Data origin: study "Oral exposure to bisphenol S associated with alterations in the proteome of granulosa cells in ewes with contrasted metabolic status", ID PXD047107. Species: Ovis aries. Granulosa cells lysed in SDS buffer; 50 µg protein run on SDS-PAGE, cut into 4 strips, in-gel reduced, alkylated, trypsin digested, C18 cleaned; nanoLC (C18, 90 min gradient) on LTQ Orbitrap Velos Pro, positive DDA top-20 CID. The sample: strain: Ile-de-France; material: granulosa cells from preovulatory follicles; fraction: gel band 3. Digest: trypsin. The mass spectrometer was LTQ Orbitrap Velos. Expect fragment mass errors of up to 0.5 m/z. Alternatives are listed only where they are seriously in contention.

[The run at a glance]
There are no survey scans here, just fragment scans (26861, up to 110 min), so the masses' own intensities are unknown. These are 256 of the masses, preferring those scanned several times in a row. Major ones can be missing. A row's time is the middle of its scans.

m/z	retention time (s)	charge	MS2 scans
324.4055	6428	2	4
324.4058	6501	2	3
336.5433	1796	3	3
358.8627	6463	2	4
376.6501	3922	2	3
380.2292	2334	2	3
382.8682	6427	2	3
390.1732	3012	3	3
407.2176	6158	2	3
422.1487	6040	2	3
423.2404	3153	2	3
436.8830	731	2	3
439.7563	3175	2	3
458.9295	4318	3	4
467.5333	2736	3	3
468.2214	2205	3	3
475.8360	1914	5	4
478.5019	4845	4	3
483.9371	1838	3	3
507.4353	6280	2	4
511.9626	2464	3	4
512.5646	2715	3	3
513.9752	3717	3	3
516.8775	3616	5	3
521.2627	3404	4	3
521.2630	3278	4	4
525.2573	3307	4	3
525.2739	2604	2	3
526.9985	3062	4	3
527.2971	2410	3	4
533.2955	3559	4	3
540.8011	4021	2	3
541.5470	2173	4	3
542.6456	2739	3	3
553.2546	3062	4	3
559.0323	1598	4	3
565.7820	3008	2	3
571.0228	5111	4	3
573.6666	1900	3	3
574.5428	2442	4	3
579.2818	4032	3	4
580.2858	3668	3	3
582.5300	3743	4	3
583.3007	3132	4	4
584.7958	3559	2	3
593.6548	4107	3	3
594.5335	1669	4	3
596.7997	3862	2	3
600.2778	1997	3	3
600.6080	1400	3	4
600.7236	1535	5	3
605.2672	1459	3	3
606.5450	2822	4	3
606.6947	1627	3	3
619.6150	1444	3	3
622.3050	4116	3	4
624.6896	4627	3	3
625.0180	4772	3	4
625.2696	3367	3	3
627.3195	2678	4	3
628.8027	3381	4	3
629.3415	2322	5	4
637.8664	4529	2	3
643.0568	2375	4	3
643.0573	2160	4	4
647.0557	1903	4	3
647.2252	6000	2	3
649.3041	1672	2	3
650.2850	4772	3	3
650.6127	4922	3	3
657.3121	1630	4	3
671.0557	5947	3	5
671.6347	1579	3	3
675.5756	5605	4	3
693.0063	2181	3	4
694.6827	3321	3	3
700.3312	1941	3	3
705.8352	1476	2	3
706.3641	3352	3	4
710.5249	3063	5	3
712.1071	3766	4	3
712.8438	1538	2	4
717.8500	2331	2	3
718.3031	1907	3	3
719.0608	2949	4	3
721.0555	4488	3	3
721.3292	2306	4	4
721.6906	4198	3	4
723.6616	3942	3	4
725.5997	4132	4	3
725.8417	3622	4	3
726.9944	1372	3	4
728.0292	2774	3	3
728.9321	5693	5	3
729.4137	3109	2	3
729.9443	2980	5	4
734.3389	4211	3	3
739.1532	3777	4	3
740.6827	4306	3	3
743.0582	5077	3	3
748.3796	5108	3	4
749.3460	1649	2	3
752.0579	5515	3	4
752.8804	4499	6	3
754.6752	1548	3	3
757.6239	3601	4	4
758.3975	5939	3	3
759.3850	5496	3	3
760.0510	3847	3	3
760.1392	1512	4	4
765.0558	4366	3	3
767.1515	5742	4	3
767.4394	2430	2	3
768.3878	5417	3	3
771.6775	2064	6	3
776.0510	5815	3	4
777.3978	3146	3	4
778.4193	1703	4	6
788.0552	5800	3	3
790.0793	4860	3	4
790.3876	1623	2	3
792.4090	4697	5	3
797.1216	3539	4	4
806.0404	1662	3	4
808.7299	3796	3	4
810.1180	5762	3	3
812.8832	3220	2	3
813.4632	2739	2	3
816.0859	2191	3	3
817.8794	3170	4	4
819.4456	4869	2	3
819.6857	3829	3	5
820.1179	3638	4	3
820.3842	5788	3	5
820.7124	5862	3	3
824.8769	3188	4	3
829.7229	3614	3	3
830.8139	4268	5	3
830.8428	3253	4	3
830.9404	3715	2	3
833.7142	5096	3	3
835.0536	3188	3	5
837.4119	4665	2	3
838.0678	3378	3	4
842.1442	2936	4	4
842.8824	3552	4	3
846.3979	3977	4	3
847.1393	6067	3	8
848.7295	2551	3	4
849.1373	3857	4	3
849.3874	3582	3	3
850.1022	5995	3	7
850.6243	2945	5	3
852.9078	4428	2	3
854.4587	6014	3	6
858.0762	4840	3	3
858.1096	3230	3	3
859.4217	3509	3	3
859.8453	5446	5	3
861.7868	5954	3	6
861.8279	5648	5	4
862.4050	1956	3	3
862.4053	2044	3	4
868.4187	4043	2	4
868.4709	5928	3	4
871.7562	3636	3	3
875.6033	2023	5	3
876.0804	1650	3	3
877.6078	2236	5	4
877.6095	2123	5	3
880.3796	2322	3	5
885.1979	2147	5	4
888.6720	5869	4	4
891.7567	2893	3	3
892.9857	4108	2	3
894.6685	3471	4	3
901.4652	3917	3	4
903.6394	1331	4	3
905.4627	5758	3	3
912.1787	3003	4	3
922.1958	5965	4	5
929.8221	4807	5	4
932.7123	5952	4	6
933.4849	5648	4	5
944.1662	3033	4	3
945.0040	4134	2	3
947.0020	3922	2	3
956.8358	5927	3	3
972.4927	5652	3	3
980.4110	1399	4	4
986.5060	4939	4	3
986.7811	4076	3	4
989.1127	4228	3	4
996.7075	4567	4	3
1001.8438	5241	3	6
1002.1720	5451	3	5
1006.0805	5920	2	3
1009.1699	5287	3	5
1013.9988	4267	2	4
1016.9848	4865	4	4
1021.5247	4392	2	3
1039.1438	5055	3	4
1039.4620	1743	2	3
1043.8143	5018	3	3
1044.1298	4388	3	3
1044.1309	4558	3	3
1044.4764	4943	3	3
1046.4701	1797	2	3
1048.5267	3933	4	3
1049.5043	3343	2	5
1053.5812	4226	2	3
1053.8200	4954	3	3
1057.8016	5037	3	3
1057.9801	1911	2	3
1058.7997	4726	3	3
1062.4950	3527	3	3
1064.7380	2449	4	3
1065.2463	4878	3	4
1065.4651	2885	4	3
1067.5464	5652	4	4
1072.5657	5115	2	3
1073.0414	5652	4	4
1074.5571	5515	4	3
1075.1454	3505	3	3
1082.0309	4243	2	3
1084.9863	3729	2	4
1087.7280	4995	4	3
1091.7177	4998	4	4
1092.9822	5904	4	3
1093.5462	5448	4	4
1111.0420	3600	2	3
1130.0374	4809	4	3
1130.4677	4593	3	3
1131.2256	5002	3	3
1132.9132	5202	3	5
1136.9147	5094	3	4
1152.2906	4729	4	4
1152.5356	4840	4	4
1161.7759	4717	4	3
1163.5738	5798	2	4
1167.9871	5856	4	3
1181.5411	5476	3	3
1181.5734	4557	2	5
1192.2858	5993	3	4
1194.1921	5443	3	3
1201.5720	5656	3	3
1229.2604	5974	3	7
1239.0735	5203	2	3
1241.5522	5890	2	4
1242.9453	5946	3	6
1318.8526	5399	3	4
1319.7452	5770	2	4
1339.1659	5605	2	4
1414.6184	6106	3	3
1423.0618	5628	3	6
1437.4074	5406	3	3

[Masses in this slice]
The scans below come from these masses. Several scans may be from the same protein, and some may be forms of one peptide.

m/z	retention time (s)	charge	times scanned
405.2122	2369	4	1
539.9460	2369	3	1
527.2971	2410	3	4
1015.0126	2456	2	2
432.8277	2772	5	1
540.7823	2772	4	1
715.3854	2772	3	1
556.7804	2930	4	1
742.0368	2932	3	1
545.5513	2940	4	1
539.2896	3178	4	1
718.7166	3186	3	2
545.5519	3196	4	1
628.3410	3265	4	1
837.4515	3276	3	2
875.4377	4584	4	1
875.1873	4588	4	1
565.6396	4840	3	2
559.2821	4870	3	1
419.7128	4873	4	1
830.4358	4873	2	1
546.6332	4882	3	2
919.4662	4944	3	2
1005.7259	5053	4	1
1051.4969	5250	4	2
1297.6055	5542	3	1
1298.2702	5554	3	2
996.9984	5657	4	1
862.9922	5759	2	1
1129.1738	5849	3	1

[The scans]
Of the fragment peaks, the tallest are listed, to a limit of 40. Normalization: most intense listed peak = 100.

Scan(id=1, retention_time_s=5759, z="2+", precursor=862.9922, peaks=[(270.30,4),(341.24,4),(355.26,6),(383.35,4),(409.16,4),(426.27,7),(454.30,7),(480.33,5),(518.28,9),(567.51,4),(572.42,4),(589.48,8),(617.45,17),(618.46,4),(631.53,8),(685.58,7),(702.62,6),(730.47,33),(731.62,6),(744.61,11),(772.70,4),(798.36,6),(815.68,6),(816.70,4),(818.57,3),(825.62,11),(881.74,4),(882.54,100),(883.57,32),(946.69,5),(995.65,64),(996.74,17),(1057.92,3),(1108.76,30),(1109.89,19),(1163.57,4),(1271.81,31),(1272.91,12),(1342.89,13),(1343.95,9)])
Peak assignments: 480.33 = y3, 882.54 = y7, 995.65 = y8, 1108.76 = y9, 1271.81 = y10, 1342.89 = y11, 270.30 = b3, 383.35 = b4, 454.30 = b5, 617.45 = b6, 730.47 = b7, 825.62 = b8-H2O, 355.26 = a4, 426.27 = a5, 589.48 = a6, 702.62 = a7, 815.68 = a8, 618.46 = b6 iso1, 731.62 = b7 iso1, 883.57 = y7 iso1, 996.74 = y8 iso1, 1109.89 = y9 iso1, 1272.91 = y10 iso1, 1343.95 = y11 iso1
Assignment: LVGLAYILPAAYFWK [confident, 99%]

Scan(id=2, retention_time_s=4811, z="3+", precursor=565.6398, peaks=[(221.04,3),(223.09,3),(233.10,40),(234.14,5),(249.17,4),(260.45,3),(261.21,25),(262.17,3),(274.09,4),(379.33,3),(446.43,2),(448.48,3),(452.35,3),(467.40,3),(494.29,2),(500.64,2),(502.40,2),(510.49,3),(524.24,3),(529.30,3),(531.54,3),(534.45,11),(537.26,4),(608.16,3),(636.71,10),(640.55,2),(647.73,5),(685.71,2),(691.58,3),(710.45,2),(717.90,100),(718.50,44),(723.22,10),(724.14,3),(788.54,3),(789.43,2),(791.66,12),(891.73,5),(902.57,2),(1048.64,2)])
Peak assignments: 534.45 = y4, 891.73 = y7, 446.43 = y7^2, 636.71 = y10^2, 717.90 = y11^2, 791.66 = y12^2, 261.21 = b2, 1048.64 = b8, 233.10 = a2
Assignment: LFYADH(cam)PFIFLVR [possible, 55%]; LFYAD(cam)HPFIFLVR [unlikely, 20%]
The peaks do not settle the modification site.

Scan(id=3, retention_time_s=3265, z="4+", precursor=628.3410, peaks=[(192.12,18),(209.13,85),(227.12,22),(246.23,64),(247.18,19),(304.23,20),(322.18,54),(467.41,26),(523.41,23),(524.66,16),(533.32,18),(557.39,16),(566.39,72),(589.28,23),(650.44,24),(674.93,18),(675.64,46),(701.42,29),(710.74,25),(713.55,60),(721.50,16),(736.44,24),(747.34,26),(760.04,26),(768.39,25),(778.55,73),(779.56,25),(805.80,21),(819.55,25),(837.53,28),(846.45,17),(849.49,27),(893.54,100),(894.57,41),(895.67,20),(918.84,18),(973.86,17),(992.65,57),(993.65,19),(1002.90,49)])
Peak assignments: 246.23 = y2, 650.44 = y5, 721.50 = y6, 778.55 = y7, 893.54 = y8, 992.65 = y9, 805.80 = y15^2, 918.84 = y17^2, 1002.90 = y19^2, 768.39 = y22^3, 209.13 = b2, 322.18 = b3, 674.93 = b13^2, 710.74 = b14^2, 760.04 = b15^2, 304.23 = b3-H2O, 701.42 = b14-H2O^2, 779.56 = y7 iso1, 894.57 = y8 iso1, 993.65 = y9 iso1
Assignment: AHLGKPAPEFQATAVVDGAFKEVK [confident, 99%]

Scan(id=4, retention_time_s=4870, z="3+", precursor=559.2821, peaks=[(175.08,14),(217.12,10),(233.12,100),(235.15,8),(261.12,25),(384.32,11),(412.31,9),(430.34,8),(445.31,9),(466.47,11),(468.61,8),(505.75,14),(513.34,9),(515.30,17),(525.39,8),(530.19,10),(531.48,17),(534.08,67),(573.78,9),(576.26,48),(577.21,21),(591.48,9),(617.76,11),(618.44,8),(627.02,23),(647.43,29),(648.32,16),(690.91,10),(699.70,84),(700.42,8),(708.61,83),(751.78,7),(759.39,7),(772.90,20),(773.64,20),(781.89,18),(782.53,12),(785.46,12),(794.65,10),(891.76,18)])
Peak assignments: 175.08 = y1, 534.08 = y4, 647.43 = y5, 794.65 = y6, 891.76 = y7, 591.48 = y9^2, 627.02 = y10^2, 708.61 = y11^2, 781.89 = y12^2, 261.12 = b2, 785.46 = b6, 751.78 = b12^2, 384.32 = b6-H2O^2, 233.12 = a2, 515.30 = b8^2 or y8^2
Assignment: LFYADHPFIFLVR plus a calcium ion in place of two protons (+37.947 Da), site not determined [probable, 90%]

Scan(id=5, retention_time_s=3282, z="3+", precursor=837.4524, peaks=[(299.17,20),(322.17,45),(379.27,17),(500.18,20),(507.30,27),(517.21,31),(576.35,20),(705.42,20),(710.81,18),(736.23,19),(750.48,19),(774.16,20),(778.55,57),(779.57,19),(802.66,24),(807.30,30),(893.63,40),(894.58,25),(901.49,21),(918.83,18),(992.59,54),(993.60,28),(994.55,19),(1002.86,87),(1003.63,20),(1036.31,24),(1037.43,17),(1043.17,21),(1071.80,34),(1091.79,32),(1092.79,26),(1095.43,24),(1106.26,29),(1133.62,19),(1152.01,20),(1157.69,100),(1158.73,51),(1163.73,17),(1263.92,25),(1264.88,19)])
Same neutral mass as scan 3, in a different charge state and at about the same time. The peaks in common include scan 3's b3, b14^2, y7, y8, y9, y17^2 and y19^2.
Peak assignments: 778.55 = y7, 893.63 = y8, 992.59 = y9, 1091.79 = y10, 1263.92 = y12, 918.83 = y17^2, 1002.86 = y19^2, 1095.43 = y21^2, 1152.01 = y22^2, 322.17 = b3, 379.27 = b4, 507.30 = b5, 901.49 = b9, 710.81 = b14^2, 576.35 = a6, 779.57 = y7 iso1, 894.58 = y8 iso1, 993.60 = y9 iso1, 1092.79 = y10 iso1, 1264.88 = y12 iso1
Assignment: AHLGKPAPEFQATAVVDGAFKEVK [probable, 90%]

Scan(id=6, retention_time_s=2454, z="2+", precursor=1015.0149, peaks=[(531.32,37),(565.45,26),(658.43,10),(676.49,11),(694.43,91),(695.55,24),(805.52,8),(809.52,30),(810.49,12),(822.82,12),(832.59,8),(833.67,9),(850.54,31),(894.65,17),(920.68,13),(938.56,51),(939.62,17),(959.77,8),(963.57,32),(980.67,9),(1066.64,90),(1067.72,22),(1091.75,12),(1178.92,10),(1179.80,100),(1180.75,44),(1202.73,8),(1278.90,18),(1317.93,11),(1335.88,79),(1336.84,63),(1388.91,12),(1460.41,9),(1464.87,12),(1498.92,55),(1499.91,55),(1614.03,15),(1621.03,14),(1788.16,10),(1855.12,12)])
Peak assignments: 565.45 = y5, 809.52 = y7, 938.56 = y8, 1066.64 = y9, 1179.80 = y10, 1278.90 = y11, 1335.88 = y12, 1498.92 = y13, 1614.03 = y14, 1788.16 = y16, 894.65 = y16^2, 531.32 = b5, 850.54 = b8, 963.57 = b9, 1091.75 = b10, 1464.87 = b13, 1621.03 = b15, 1855.12 = b17, 920.68 = y8-H2O, 832.59 = b8-H2O, 833.67 = b8-NH3, 1202.73 = b11-H2O, 676.49 = b6-H2O or y6-H2O, 694.43 = y6 or b6, 1317.93 = b12-H2O or y12-H2O, 810.49 = y7 iso1, 939.62 = y8 iso1, 1067.72 = y9 iso1, 1180.75 = y10 iso1, 1336.84 = y12 iso1, 1499.91 = y13 iso1
Assignment: KLSSDYGVLKEDEGVAYR [confident, 99%]

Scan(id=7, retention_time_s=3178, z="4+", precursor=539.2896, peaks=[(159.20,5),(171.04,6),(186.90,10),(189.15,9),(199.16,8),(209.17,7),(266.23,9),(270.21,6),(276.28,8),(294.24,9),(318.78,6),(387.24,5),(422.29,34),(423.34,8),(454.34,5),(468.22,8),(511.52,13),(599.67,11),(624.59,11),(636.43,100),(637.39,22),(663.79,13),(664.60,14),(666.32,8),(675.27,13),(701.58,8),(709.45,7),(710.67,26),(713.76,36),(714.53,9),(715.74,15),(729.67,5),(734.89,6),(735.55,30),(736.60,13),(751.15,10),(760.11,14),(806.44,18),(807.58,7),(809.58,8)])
Relative to scan 3, this peptide measures about 356.21 Da lighter. The peaks in common include scan 3's b2, b14^2 and b15^2. Shifted by that mass: scan 3's y5 to 294.24 (y2 here), y7 to 422.29 (y4 here), y9 to 636.43 (y6 here).
Peak assignments: 294.24 = y2, 422.29 = y4, 636.43 = y6, 318.78 = y6^2, 735.55 = y7, 806.44 = y8, 454.34 = y9^2, 209.17 = b2, 624.59 = b12^2, 710.67 = b14^2, 760.11 = b15^2, 809.58 = b16^2, 276.28 = y2-H2O, 701.58 = b14-H2O^2, 751.15 = b15-H2O^2, 675.27 = b13^2 or b7, 423.34 = y4 iso1, 637.39 = y6 iso1, 736.60 = y7 iso1, 807.58 = y8 iso1
Assignment: AHLGKPAPEFQATAVVDGAFK [probable, 90%]

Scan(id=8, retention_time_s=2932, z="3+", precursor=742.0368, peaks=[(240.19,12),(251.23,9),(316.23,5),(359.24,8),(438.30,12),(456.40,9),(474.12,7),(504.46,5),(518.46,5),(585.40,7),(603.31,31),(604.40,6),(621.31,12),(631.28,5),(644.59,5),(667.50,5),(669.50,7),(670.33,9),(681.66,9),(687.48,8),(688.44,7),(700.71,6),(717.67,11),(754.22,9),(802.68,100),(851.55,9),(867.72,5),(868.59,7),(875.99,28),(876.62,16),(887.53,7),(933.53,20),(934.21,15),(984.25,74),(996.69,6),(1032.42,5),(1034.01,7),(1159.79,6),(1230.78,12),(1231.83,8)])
Peak assignments: 802.68 = y14^2, 875.99 = y15^2, 933.53 = y16^2, 984.25 = y17^2, 1034.01 = y18^2, 359.24 = b4, 474.12 = b5, 621.31 = b6, 240.19 = b3-H2O, 456.40 = b5-H2O, 603.31 = b6-H2O, 717.67 = y6 or y19-NH3^3, 754.22 = y13^2 or b14^2, 604.40 = b6-H2O iso1
Assignment: GTVTDFPGFNERADAETLRK [probable, 90%]

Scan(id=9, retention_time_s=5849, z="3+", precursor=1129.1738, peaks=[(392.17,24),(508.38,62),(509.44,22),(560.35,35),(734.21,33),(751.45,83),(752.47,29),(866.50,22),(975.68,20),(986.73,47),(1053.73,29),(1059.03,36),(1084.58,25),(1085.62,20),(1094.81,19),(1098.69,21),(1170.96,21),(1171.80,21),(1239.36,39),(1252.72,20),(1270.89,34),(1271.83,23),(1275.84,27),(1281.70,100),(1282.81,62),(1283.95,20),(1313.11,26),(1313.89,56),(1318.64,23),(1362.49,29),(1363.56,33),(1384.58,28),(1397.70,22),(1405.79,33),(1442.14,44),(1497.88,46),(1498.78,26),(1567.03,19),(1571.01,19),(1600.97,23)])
Peak assignments: 508.38 = y4, 751.45 = y6, 866.50 = y7, 1281.70 = y11, 1084.58 = y18^2, 1170.96 = y20^2, 1239.36 = y21^2, 1362.49 = y23^2, 1405.79 = y24^2, 1497.88 = y26^2, 392.17 = b3, 975.68 = y16^2 or b17-H2O^2, 509.44 = y4 iso1, 752.47 = y6 iso1, 1282.81 = y11 iso1
Assignment: DLYLASVFHATAFEWDTDGNPFDQDIYGR + a sodium ion in place of a proton (+21.982 Da) (site open) [possible, 40%]

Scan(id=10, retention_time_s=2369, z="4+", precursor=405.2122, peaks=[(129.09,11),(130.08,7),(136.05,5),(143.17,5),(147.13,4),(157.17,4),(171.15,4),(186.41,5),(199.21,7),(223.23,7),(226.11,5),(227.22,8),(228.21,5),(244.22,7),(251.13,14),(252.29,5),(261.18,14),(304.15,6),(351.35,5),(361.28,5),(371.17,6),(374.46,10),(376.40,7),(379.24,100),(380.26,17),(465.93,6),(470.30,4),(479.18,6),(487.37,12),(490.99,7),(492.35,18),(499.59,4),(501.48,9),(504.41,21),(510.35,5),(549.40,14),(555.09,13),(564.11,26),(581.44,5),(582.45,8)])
Peak assignments: 147.13 = y1, 261.18 = y2, 504.41 = y4, 564.11 = y10^2, 251.13 = b2, 379.24 = b4, 492.35 = b5, 549.40 = b6, 465.93 = b9^2, 501.48 = b10^2, 129.09 = y1-H2O, 487.37 = y4-NH3, 361.28 = b4-H2O, 223.23 = a2, 380.26 = b4 iso1
Assignment: HLAGLGLTEAIDKNK plus a calcium ion in place of two protons (+37.947 Da), site not determined [probable, 90%]

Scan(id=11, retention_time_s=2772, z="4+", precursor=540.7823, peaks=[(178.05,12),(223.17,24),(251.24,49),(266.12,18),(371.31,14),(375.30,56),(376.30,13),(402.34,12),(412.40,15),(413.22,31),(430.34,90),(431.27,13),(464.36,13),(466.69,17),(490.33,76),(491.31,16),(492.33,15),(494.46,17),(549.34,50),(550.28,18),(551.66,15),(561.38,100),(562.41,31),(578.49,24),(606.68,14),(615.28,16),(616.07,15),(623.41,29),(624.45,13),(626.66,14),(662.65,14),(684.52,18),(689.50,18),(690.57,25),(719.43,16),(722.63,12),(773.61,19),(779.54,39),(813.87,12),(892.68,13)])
Against scan 10, this peptide measures about 542.28 Da heavier. Recurring here: scan 10's b2 and b6. Shifted by that mass: that scan's y1 to 689.50 (y6 here).
Peak assignments: 375.30 = y3, 490.33 = y4, 561.38 = y5, 689.50 = y6, 402.34 = y7^2, 251.24 = b2, 549.34 = b6, 615.28 = b12^2, 690.57 = y12-H2O^2, 223.17 = a2, 464.36 = a5, 376.30 = y3 iso1, 491.31 = y4 iso1, 550.28 = b6 iso1, 562.41 = y5 iso1
Assignment: HLAGLGLTEAIDKNKADLSR + a calcium ion in place of two protons (+37.947 Da) (site open) [probable, 90%]

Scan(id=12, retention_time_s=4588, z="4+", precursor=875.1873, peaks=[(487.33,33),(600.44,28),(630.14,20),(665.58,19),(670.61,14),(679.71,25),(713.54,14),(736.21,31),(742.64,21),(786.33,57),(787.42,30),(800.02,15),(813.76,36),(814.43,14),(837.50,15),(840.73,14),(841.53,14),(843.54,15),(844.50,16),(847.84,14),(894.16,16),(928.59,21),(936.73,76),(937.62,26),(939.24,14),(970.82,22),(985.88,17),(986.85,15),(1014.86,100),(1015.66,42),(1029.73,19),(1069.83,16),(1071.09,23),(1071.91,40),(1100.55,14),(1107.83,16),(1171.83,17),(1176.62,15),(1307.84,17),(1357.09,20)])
Peak assignments: 487.33 = y4, 600.44 = y5, 786.33 = y6, 970.82 = y8, 1107.83 = y9, 936.73 = y16^2, 1014.86 = y18^2, 1071.09 = y19^2, 630.14 = b10^2, 679.71 = b11^2, 736.21 = b12^2, 1357.09 = b24^2, 837.50 = b7-H2O, 742.64 = y12^2 or b6, 843.54 = y14^2 or b22^3, 787.42 = y6 iso1
Assignment: AEEFHKLNC(cam)EVLGVSVDSQFTHLAWINTPR [probable, 90%]

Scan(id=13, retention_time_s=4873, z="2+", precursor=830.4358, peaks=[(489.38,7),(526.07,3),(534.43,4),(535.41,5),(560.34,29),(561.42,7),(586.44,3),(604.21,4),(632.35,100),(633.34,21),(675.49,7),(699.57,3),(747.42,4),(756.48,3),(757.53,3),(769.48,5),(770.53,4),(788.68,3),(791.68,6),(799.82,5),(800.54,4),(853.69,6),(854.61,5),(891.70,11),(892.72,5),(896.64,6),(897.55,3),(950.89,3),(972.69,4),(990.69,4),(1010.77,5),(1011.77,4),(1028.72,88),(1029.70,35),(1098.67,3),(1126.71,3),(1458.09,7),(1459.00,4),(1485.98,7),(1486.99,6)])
Peak assignments: no ion series assigned
Assignment: no peptide assigned

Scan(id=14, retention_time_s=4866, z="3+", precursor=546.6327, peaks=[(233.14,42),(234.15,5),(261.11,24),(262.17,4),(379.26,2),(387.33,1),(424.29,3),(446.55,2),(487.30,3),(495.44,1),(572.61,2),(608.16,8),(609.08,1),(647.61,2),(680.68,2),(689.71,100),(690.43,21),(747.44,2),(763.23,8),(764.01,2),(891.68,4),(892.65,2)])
Relative to scan 4, the neutral mass is about 37.95 Da lighter. Shared peaks include scan 4's b2 and y7. Shifted by that mass, divided by the ion's charge: that scan's b6 to 747.44, y9^2 to 572.61, y10^2 to 608.16, y11^2 to 689.71, y12^2 to 763.23.
Peak assignments: 387.33 = y3, 891.68 = y7, 446.55 = y7^2, 572.61 = y9^2, 608.16 = y10^2, 689.71 = y11^2, 763.23 = y12^2, 261.11 = b2, 424.29 = b3, 747.44 = b6, 487.30 = b8-H2O^2, 233.14 = a2, 892.65 = y7 iso1
Assignment: LFYADHPFIFLVR [confident, 99%]

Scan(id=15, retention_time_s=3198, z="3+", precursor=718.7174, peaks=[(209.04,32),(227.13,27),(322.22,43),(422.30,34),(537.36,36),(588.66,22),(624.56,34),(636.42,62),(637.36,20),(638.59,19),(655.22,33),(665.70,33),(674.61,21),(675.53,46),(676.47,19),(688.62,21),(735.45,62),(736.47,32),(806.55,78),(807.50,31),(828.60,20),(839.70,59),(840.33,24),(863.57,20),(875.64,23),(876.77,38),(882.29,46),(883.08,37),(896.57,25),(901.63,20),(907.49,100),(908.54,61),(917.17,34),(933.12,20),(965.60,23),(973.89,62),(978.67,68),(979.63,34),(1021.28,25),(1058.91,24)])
Same neutral mass as scan 7, at another charge and at about the same time. Shared peaks include that scan's b2, b12^2, y4, y6, y7 and y8.
Peak assignments: 422.30 = y4, 537.36 = y5, 636.42 = y6, 735.45 = y7, 806.55 = y8, 907.49 = y9, 978.67 = y10, 917.17 = y18^2, 973.89 = y19^2, 209.04 = b2, 322.22 = b3, 901.63 = b9, 588.66 = b11^2, 624.56 = b12^2, 637.36 = y6 iso1, 736.47 = y7 iso1, 807.50 = y8 iso1, 908.54 = y9 iso1, 979.63 = y10 iso1
Assignment: AHLGKPAPEFQATAVVDGAFK [confident, 99%]

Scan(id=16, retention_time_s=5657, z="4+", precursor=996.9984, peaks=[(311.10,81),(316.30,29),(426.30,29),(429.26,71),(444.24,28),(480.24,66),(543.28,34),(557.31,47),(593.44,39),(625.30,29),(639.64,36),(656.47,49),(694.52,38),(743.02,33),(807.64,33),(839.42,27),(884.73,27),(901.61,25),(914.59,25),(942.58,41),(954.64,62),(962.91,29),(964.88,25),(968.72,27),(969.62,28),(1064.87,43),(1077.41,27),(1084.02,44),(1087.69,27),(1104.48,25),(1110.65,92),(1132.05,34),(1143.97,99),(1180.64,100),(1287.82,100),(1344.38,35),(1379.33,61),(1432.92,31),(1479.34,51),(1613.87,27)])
Peak assignments: 480.24 = y4, 593.44 = y5, 694.52 = y6, 807.64 = y7, 954.64 = y8, 1613.87 = y14, 964.88 = y16^2, 1379.33 = y24^2, 962.91 = y25^3, 1110.65 = y29^3, 429.26 = b4, 557.31 = b5, 656.47 = b6, 316.30 = y3-NH3
Assignment: IDEAQVEQDAQALFQAGELKWGTDEEKFITIFGTR at M+1 [likely, 80%]; IDEAQVEQDAQALFQ(deam)AGELKWGTDEEKFITIFGTR [unlikely, 5%]
The extra dalton could be deamidation or an isotope peak.

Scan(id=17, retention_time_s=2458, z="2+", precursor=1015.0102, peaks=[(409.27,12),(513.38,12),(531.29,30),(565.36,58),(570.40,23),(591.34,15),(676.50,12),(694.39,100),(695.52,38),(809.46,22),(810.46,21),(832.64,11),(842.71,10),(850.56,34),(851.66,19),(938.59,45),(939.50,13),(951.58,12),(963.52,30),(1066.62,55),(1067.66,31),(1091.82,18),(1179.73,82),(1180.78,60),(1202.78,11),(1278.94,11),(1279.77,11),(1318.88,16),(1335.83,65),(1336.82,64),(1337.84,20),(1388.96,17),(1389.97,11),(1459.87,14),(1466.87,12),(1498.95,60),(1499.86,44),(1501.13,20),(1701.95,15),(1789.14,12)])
The same precursor as scan 6 and at about the same time. Recurring here: scan 6's y5, y7, y8, y9, y10, y11, y12 and y13.
Peak assignments: 409.27 = y3, 565.36 = y5, 809.46 = y7, 938.59 = y8, 1066.62 = y9, 1179.73 = y10, 1278.94 = y11, 1335.83 = y12, 1498.95 = y13, 531.29 = b5, 850.56 = b8, 963.52 = b9, 1091.82 = b10, 513.38 = b5-H2O, 832.64 = b8-H2O, 1202.78 = b11-H2O, 676.50 = b6-H2O or y6-H2O, 694.39 = y6 or b6, 1318.88 = b12-NH3 or y12-NH3, 851.66 = b8 iso1, 939.50 = y8 iso1, 1067.66 = y9 iso1, 1180.78 = y10 iso1, 1279.77 = y11 iso1, 1336.82 = y12 iso1, 1499.86 = y13 iso1
Assignment: KLSSDYGVLKEDEGVAYR [confident, 99%]

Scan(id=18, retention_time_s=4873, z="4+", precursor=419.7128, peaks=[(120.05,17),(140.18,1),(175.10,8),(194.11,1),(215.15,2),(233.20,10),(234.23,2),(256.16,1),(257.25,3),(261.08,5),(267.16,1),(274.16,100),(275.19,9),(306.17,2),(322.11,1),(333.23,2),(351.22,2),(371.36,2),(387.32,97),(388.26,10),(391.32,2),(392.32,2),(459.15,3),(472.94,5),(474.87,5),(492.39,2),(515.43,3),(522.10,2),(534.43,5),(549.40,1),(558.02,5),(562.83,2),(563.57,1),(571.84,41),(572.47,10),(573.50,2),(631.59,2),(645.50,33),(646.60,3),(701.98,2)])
Same neutral mass as scan 4, at another charge and at about the same time. Recurring here: scan 4's b2, y1 and y4.
Peak assignments: 175.10 = y1, 274.16 = y2, 387.32 = y3, 534.43 = y4, 261.08 = b2, 571.84 = b9^2, 645.50 = b10^2, 257.25 = y2-NH3, 562.83 = b9-H2O^2, 233.20 = a2, 120.05 = Imm-F, 388.26 = y3 iso1
Assignment: LFYADHPFIFLVR, carrying a calcium ion in place of two protons (+37.947 Da) at an undetermined site [probable, 90%]

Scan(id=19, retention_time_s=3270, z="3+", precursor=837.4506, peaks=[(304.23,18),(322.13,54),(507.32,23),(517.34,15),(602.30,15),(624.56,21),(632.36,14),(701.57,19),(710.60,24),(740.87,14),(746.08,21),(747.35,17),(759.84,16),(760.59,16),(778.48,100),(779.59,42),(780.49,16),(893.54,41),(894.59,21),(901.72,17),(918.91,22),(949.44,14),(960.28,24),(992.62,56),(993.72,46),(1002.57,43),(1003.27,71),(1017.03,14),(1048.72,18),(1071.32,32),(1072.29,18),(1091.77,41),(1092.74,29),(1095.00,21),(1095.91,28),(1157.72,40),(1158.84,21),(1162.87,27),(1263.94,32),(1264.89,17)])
Same neutral mass as scan 3, at another charge and at about the same time. Recurring here: that scan's b3, b14^2, b15^2, y7, y8, y9, y17^2 and y19^2.
Peak assignments: 778.48 = y7, 893.54 = y8, 992.62 = y9, 1091.77 = y10, 1162.87 = y11, 1263.94 = y12, 918.91 = y17^2, 1002.57 = y19^2, 1095.00 = y21^2, 322.13 = b3, 507.32 = b5, 901.72 = b9, 1048.72 = b10, 624.56 = b12^2, 710.60 = b14^2, 759.84 = b15^2, 304.23 = b3-H2O, 701.57 = b14-H2O^2, 632.36 = y12^2 or y5-H2O, 779.59 = y7 iso1, 894.59 = y8 iso1, 1092.74 = y10 iso1, 1264.89 = y12 iso1
Assignment: AHLGKPAPEFQATAVVDGAFKEVK [probable, 90%]

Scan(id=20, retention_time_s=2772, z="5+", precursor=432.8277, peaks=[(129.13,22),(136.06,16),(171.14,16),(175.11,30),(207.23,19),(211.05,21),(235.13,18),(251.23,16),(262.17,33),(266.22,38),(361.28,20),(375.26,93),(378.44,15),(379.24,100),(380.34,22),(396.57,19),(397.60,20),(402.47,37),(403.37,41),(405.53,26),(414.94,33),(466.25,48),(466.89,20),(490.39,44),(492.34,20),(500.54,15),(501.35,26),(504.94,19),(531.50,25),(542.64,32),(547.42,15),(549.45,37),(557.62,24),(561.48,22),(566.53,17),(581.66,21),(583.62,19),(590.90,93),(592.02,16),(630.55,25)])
Same neutral mass as scan 11, in a different charge state and at about the same time. Recurring here: that scan's b2, b6, y3, y4, y5 and y7^2.
Peak assignments: 175.11 = y1, 262.17 = y2, 375.26 = y3, 490.39 = y4, 561.48 = y5, 402.47 = y7^2, 251.23 = b2, 379.24 = b4, 492.34 = b5, 549.45 = b6, 501.35 = b10^2, 380.34 = b4 iso1
Assignment: HLAGLGLTEAIDKNKADLSR + a calcium ion in place of two protons (+37.947 Da) (site open) [probable, 90%]

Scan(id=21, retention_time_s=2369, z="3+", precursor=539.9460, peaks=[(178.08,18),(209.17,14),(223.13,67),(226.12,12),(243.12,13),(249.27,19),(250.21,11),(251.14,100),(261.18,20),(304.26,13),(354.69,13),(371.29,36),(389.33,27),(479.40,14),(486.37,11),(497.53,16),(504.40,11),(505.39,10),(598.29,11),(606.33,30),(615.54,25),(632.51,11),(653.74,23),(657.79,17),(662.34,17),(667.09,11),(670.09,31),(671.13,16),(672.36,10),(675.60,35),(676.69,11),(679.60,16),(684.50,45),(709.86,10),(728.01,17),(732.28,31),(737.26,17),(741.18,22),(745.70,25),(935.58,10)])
Peak assignments: 261.18 = y2, 389.33 = y3, 504.40 = y4, 684.50 = y13^2, 741.18 = y14^2, 251.14 = b2, 662.34 = b7, 615.54 = b12^2, 679.60 = b13^2, 243.12 = y2-H2O, 371.29 = y3-H2O, 304.26 = b3-H2O, 606.33 = b12-H2O^2, 223.13 = a2
Assignment: HLAGLGLTEAIDKNK plus a calcium ion in place of two protons (+37.947 Da), site not determined [possible, 40%]

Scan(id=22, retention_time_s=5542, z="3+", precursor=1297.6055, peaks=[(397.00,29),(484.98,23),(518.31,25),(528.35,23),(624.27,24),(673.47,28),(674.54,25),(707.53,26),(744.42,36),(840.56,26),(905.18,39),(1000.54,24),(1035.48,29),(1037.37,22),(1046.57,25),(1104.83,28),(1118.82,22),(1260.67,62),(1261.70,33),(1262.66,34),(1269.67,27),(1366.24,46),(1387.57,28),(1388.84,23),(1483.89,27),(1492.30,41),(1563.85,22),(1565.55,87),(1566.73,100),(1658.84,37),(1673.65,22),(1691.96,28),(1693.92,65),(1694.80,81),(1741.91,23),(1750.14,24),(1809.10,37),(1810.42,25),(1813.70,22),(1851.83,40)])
Peak assignments: 1035.48 = y8, 518.31 = y8^2, 1809.10 = y15, 905.18 = y15^2, 1387.57 = y23^2, 1693.92 = y29^2, 1750.14 = y30^2, 1046.57 = b9, 1566.73 = b27^2, 1673.65 = b29^2, 528.35 = y4-H2O, 744.42 = b7-H2O, 1565.55 = y26^2 or b14
Assignment: DLYLASVFHATAFEWDTDGNPFDQDIYGREELR [probable, 90%]

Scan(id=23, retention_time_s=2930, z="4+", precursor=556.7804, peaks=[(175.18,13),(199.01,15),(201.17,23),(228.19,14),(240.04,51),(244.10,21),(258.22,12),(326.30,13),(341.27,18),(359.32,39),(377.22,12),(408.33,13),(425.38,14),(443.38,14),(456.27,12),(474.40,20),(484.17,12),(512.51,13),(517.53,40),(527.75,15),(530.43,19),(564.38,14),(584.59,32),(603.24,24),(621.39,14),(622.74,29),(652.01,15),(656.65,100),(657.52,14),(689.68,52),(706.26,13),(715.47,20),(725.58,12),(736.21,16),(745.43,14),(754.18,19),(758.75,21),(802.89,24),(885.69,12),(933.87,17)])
Same neutral mass as scan 8, in a different charge state and at about the same time. The peaks in common include that scan's b4, b5, b6, y14^2 and y16^2.
Peak assignments: 517.53 = y4, 530.43 = y9^2, 652.01 = y11^2, 725.58 = y12^2, 484.17 = y12^3, 754.18 = y13^2, 802.89 = y14^2, 584.59 = y15^3, 933.87 = y16^2, 656.65 = y17^3, 689.68 = y18^3, 258.22 = b3, 359.32 = b4, 474.40 = b5, 621.39 = b6, 885.69 = y8-H2O, 341.27 = b4-H2O, 456.27 = b5-H2O
Assignment: GTVTDFPGFNERADAETLRK [confident, 99%]

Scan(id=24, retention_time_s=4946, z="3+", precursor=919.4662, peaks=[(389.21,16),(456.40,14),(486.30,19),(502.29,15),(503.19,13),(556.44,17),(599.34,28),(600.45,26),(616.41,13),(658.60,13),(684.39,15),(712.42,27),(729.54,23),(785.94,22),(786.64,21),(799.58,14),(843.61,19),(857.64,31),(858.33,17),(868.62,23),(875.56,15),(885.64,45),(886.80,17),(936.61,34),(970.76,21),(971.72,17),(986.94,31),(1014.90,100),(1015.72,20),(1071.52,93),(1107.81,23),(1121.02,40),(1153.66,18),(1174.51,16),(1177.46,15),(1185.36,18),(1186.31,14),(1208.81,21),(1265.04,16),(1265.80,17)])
Relative to scan 12, this peptide measures about 741.34 Da lighter. Recurring here: that scan's y6, y8, y9, y16^2, y18^2 and y19^2.
Peak assignments: 786.64 = y6, 857.64 = y7, 970.76 = y8, 1107.81 = y9, 1208.81 = y10, 785.94 = y13^2, 843.61 = y14^2, 936.61 = y16^2, 1014.90 = y18^2, 1071.52 = y19^2, 1121.02 = y20^2, 1185.36 = y21^2, 616.41 = b5, 729.54 = b6, 885.64 = b8, 599.34 = b5-NH3, 712.42 = b6-NH3, 868.62 = b8-NH3, 886.80 = b8 iso1
Assignment: LNC(cam)EVLGVSVDSQFTHLAWINTPR [confident, 99%]

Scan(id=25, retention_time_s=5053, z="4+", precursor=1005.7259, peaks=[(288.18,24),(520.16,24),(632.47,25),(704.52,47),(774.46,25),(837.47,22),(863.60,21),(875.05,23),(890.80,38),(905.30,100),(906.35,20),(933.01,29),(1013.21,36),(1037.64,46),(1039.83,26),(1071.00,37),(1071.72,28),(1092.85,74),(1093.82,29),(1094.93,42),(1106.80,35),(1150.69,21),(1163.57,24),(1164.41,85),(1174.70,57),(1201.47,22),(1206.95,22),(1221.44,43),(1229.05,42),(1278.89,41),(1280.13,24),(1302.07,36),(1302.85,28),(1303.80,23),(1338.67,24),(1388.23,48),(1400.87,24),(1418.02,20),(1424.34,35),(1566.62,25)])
Peak assignments: 288.18 = y2, 1150.69 = y9, 1278.89 = y10, 1071.00 = y18^2, 1164.41 = y19^2, 1302.07 = y21^2, 1388.23 = y23^2, 704.52 = b6, 1037.64 = b9, 1174.70 = b10, 774.46 = b7-NH3, 1400.87 = b13-NH3, 1039.83 = b18-H2O^2
Assignment: KDLYLASVFHATAFEWDTDGN(deam)PFDQDIYGREELR [likely, 70%]; KDLYLASVFHATAFEWDTDGNPFDQ(deam)DIYGREELR [unlikely, 20%]

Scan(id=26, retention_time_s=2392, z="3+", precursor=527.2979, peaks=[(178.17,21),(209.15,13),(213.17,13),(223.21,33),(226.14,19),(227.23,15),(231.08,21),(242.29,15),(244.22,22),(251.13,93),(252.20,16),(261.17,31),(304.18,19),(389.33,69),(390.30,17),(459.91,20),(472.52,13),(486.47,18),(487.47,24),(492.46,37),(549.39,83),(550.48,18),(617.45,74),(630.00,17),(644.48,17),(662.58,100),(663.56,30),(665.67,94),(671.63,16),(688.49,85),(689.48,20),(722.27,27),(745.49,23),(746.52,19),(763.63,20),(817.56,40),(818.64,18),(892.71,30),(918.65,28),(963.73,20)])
Relative to scan 10, this peptide measures about 37.95 Da lighter. Recurring here: scan 10's b2, b5, b6 and y2.
Peak assignments: 261.17 = y2, 389.33 = y3, 617.45 = y5, 688.49 = y6, 817.56 = y7, 918.65 = y8, 459.91 = y8^2, 630.00 = y12^2, 665.67 = y13^2, 722.27 = y14^2, 251.13 = b2, 492.46 = b5, 549.39 = b6, 662.58 = b7, 763.63 = b8, 892.71 = b9, 963.73 = b10, 244.22 = y2-NH3, 486.47 = y4-H2O, 304.18 = b3-H2O, 644.48 = b7-H2O, 745.49 = b8-H2O, 223.21 = a2, 390.30 = y3 iso1, 550.48 = b6 iso1, 663.56 = b7 iso1, 689.48 = y6 iso1, 818.64 = y7 iso1
Assignment: HLAGLGLTEAIDKNK [confident, 99%]

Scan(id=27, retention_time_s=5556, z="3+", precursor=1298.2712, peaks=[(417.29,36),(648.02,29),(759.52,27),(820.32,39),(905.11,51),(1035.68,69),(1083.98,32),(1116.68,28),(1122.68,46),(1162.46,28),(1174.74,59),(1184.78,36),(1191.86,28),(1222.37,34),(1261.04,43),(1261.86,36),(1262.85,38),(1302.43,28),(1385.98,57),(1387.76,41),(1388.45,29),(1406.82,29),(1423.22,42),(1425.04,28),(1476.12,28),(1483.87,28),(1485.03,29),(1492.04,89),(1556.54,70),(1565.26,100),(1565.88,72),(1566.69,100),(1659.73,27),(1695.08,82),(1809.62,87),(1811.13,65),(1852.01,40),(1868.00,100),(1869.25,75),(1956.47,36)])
Peak assignments: 417.29 = y3, 759.52 = y6, 1035.68 = y8, 905.11 = y15^2, 1387.76 = y23^2, 1423.22 = y24^2, 1492.04 = y25^2, 1565.26 = y26^2, 1565.88 = b14, 1485.03 = b26^2, 1566.69 = b27^2, 1476.12 = b26-H2O^2
Assignment: DLYLASVFHATAFEWDTDGNPFDQDIYGREELR at M+2 [probable, 90%]

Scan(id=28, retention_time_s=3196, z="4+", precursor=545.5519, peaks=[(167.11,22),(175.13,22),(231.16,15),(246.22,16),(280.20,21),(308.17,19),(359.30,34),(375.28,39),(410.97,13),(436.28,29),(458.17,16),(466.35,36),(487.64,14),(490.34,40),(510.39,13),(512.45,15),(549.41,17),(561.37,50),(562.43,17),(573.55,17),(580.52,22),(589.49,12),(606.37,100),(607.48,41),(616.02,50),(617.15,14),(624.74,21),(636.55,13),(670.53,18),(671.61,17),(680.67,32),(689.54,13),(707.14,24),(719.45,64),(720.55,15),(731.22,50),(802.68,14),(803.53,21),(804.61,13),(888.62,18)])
Peak assignments: 175.13 = y1, 375.28 = y3, 490.34 = y4, 561.37 = y5, 689.54 = y6, 803.53 = y7, 466.35 = y8^2, 580.52 = y10^2, 616.02 = y11^2, 680.67 = y12^2, 731.22 = y13^2, 308.17 = b2, 436.28 = b4, 549.41 = b5, 606.37 = b6, 719.45 = b7, 167.11 = a1, 280.20 = a2, 410.97 = b8^2 or y11^3, 624.74 = b12^2 or y18^3, 562.43 = y5 iso1, 607.48 = b6 iso1, 720.55 = b7 iso1, 804.61 = y7 iso1
Assignment: H(cam)LAGLGLTEAIDKNKADLSR [unlikely, 35%]; (cam)-HLAGLGLTEAIDKNKADLSR [unlikely, 35%]
The peaks do not settle the modification site.

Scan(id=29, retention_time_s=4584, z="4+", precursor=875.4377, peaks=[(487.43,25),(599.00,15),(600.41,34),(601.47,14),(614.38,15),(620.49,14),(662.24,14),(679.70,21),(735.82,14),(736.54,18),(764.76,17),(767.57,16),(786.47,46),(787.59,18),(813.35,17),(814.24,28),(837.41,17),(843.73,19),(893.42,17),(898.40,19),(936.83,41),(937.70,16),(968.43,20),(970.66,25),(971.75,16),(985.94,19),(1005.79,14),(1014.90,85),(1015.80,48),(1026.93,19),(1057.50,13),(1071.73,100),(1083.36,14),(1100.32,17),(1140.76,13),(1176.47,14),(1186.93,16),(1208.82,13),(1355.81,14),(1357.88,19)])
Peak assignments: 487.43 = y4, 600.41 = y5, 786.47 = y6, 970.66 = y8, 1208.82 = y10, 1355.81 = y11, 893.42 = y15^2, 936.83 = y16^2, 1014.90 = y18^2, 1100.32 = y28^3, 614.38 = b5, 679.70 = b11^2, 814.24 = b14^2, 1005.79 = y18-H2O^2, 843.73 = y14^2 or b22^3, 601.47 = y5 iso1, 787.59 = y6 iso1, 971.75 = y8 iso1
Assignment: AEEFHKLNC(cam)EVLGVSVDSQFTHLAWINTPR at M+1 [likely, 80%]

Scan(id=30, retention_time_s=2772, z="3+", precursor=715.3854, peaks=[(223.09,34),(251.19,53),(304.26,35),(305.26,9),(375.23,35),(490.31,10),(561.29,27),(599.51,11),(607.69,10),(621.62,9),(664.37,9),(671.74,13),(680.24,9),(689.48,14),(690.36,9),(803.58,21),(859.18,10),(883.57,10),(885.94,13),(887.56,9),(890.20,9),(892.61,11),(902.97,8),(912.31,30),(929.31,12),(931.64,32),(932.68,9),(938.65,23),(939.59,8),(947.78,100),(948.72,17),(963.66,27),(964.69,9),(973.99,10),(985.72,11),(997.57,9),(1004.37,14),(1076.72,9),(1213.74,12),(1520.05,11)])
Compared with scan 11, the neutral mass is about 15.97 Da lighter. The peaks in common include that scan's b2, y3, y4, y5 and y6. Shifted by that mass, divided by the ion's charge: scan 11's b12^2 to 607.69.
Peak assignments: 375.23 = y3, 490.31 = y4, 561.29 = y5, 689.48 = y6, 803.58 = y7, 931.64 = y8, 883.57 = y16^2, 912.31 = y17^2, 947.78 = y18^2, 1004.37 = y19^2, 251.19 = b2, 892.61 = b9, 963.66 = b10, 1076.72 = b11, 1213.74 = b12, 607.69 = b12^2, 671.74 = b13^2, 885.94 = b17^2, 985.72 = b19^2, 938.65 = y18-H2O^2, 304.26 = b3-H2O, 223.09 = a2, 932.68 = y8 iso1, 964.69 = b10 iso1
Assignment: HLAGLGLTEAIDKNKADLSR and a sodium ion in place of a proton (+21.982 Da), position not fixed by the fragments [probable, 90%]

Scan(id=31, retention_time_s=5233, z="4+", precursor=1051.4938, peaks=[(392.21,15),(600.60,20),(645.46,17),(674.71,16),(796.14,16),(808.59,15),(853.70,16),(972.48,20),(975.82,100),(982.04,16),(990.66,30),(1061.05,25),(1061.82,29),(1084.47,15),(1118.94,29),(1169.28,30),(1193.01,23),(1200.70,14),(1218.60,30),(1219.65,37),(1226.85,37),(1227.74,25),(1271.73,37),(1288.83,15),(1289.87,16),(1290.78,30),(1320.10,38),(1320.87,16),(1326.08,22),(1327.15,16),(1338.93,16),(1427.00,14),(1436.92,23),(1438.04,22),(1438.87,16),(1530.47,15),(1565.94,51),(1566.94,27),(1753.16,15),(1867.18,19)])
Peak assignments: 600.60 = y5, 674.71 = y11^2, 796.14 = y13^2, 853.70 = y14^2, 975.82 = y16^2, 1061.05 = y18^2, 1169.28 = y20^2, 1226.85 = y21^2, 1320.10 = y22^2, 972.48 = y24^3, 1326.08 = y34^3, 392.21 = b3, 1218.60 = b11, 1289.87 = b12, 1436.92 = b13, 1565.94 = b14, 1867.18 = b16, 1200.70 = b11-H2O, 645.46 = b6-H2O or b12^2, 1118.94 = y19^2 or b20-H2O^2, 1271.73 = y33^3 or b12-H2O, 1438.04 = b13 iso1
Assignment: DLYLASVFHATAFEWDTDGNPFDQDIYGREELRSPK [probable, 90%]

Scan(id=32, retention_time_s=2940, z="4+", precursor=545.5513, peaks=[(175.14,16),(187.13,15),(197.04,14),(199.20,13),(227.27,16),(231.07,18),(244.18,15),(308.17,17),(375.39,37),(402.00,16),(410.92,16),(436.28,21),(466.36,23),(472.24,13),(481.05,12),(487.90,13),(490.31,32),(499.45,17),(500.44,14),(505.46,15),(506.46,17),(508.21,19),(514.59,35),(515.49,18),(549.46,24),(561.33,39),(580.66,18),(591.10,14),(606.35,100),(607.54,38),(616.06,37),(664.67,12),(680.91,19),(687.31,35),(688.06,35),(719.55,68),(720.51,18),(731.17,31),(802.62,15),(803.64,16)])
Peak assignments: 175.14 = y1, 375.39 = y3, 490.31 = y4, 561.33 = y5, 580.66 = y10^2, 616.06 = y11^2, 731.17 = y13^2, 487.90 = y13^3, 308.17 = b2, 436.28 = b4, 549.46 = b5, 606.35 = b6, 719.55 = b7, 244.18 = y2-H2O, 410.92 = b8^2 or y11^3, 466.36 = y8^2 or b9-H2O^2, 607.54 = b6 iso1, 720.51 = b7 iso1
Assignment: (cam)-HLAGLGLTEAIDKNKADLSR [possible, 45%]; H(cam)LAGLGLTEAIDKNKADLSR [unlikely, 25%]
The peaks do not settle the modification site.

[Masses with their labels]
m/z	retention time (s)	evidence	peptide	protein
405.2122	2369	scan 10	HLAGLGLTEAIDKNK, carrying a calcium ion in place of two protons (+37.947 Da) at an undetermined site	Serpin H1 (A0A836CUZ5)
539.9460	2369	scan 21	HLAGLGLTEAIDKNK plus a calcium ion in place of two protons (+37.947 Da), site not determined (only a guess)	Serpin H1 (A0A836CUZ5), if the peptide is right
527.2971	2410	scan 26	HLAGLGLTEAIDKNK	Serpin H1 (A0A836CUZ5)
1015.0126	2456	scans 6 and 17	KLSSDYGVLKEDEGVAYR	Peroxiredoxin-2 (A0A6P7E1M0)
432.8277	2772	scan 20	HLAGLGLTEAIDKNKADLSR with a calcium ion in place of two protons (+37.947 Da); the site is not settled	Serpin H1 (A0A836CUZ5)
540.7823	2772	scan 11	HLAGLGLTEAIDKNKADLSR with a calcium ion in place of two protons (+37.947 Da); the site is not settled	Serpin H1 (A0A836CUZ5)
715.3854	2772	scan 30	HLAGLGLTEAIDKNKADLSR with a sodium ion in place of a proton (+21.982 Da) (unlocalised)	Serpin H1 (A0A836CUZ5)
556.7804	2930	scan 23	GTVTDFPGFNERADAETLRK	Annexin (A0A6P3TEE5)
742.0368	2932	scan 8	GTVTDFPGFNERADAETLRK	Annexin (A0A6P3TEE5)
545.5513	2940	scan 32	(cam)-HLAGLGLTEAIDKNKADLSR (only a guess)	Serpin H1 (A0A836CUZ5), if the peptide is right
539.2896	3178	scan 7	AHLGKPAPEFQATAVVDGAFK	Peroxiredoxin-2 (A0A6P7E1M0)
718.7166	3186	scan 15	AHLGKPAPEFQATAVVDGAFK	Peroxiredoxin-2 (A0A6P7E1M0)
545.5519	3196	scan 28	H(cam)LAGLGLTEAIDKNKADLSR (only a guess)	Serpin H1 (A0A836CUZ5), if the peptide is right
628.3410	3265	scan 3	AHLGKPAPEFQATAVVDGAFKEVK	Peroxiredoxin-2 (A0A6P7E1M0)
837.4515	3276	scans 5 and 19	AHLGKPAPEFQATAVVDGAFKEVK	Peroxiredoxin-2 (A0A6P7E1M0)
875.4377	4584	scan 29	AEEFHKLNC(cam)EVLGVSVDSQFTHLAWINTPR at M+1 (uncertain)	Peroxiredoxin-2 (A0A6P7E1M0), if the peptide is right
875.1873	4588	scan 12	AEEFHKLNC(cam)EVLGVSVDSQFTHLAWINTPR	Peroxiredoxin-2 (A0A6P7E1M0)
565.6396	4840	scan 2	LFYADH(cam)PFIFLVR (uncertain)	Serpin H1 (A0A836CUZ5), if the peptide is right
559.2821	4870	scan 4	LFYADHPFIFLVR with a calcium ion in place of two protons (+37.947 Da) (unlocalised)	Serpin H1 (A0A836CUZ5)
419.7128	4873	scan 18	LFYADHPFIFLVR, carrying a calcium ion in place of two protons (+37.947 Da) at an undetermined site	Serpin H1 (A0A836CUZ5)
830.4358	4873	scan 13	unlabelled	-
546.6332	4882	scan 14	LFYADHPFIFLVR	Serpin H1 (A0A836CUZ5)
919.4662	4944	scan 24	LNC(cam)EVLGVSVDSQFTHLAWINTPR	Peroxiredoxin-2 (A0A6P7E1M0)
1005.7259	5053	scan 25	KDLYLASVFHATAFEWDTDGN(deam)PFDQDIYGREELR (uncertain)	Serpin H1 (A0A836CUZ5)
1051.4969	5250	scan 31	DLYLASVFHATAFEWDTDGNPFDQDIYGREELRSPK	Serpin H1 (A0A836CUZ5)
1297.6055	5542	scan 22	DLYLASVFHATAFEWDTDGNPFDQDIYGREELR	Serpin H1 (A0A836CUZ5)
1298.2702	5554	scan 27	DLYLASVFHATAFEWDTDGNPFDQDIYGREELR at M+2	Serpin H1 (A0A836CUZ5)
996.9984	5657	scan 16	IDEAQVEQDAQALFQAGELKWGTDEEKFITIFGTR at M+1 (uncertain)	Annexin (A0A6P3TEE5)
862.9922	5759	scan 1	LVGLAYILPAAYFWK	Cytochrome c oxidase assembly protein COX15 homolog (A0A836CRA4)
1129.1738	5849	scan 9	DLYLASVFHATAFEWDTDGNPFDQDIYGR with a sodium ion in place of a proton (+21.982 Da) (unlocalised) (only a guess)	Serpin H1 (A0A836CUZ5), if the peptide is right

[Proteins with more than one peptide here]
- Scans 3, 5, 6, 7, 12, 15, 17, 19 and 24: 5 peptides of Peroxiredoxin-2 (JEQ12_016260, A0A6P7E1M0). These scans cover residues 6-29, 62-91 and 110-127 of its 198 residues. Scan 29 may belong here too.
- Scans 4, 10, 11, 14, 18, 20, 22, 25, 26, 27, 30 and 31: 6 peptides of Serpin H1 (JEQ12_006379, A0A836CUZ5). These scans cover residues 438-457 and 462-511 of its 536 residues. Scans 2, 9, 21, 28 and 32 may belong here too.
- Scans 8, 16 and 23: 2 peptides of Annexin (JEQ12_017167, A0A6P3TEE5). These scans cover residues 7-26 and 167-201 of its 321 residues.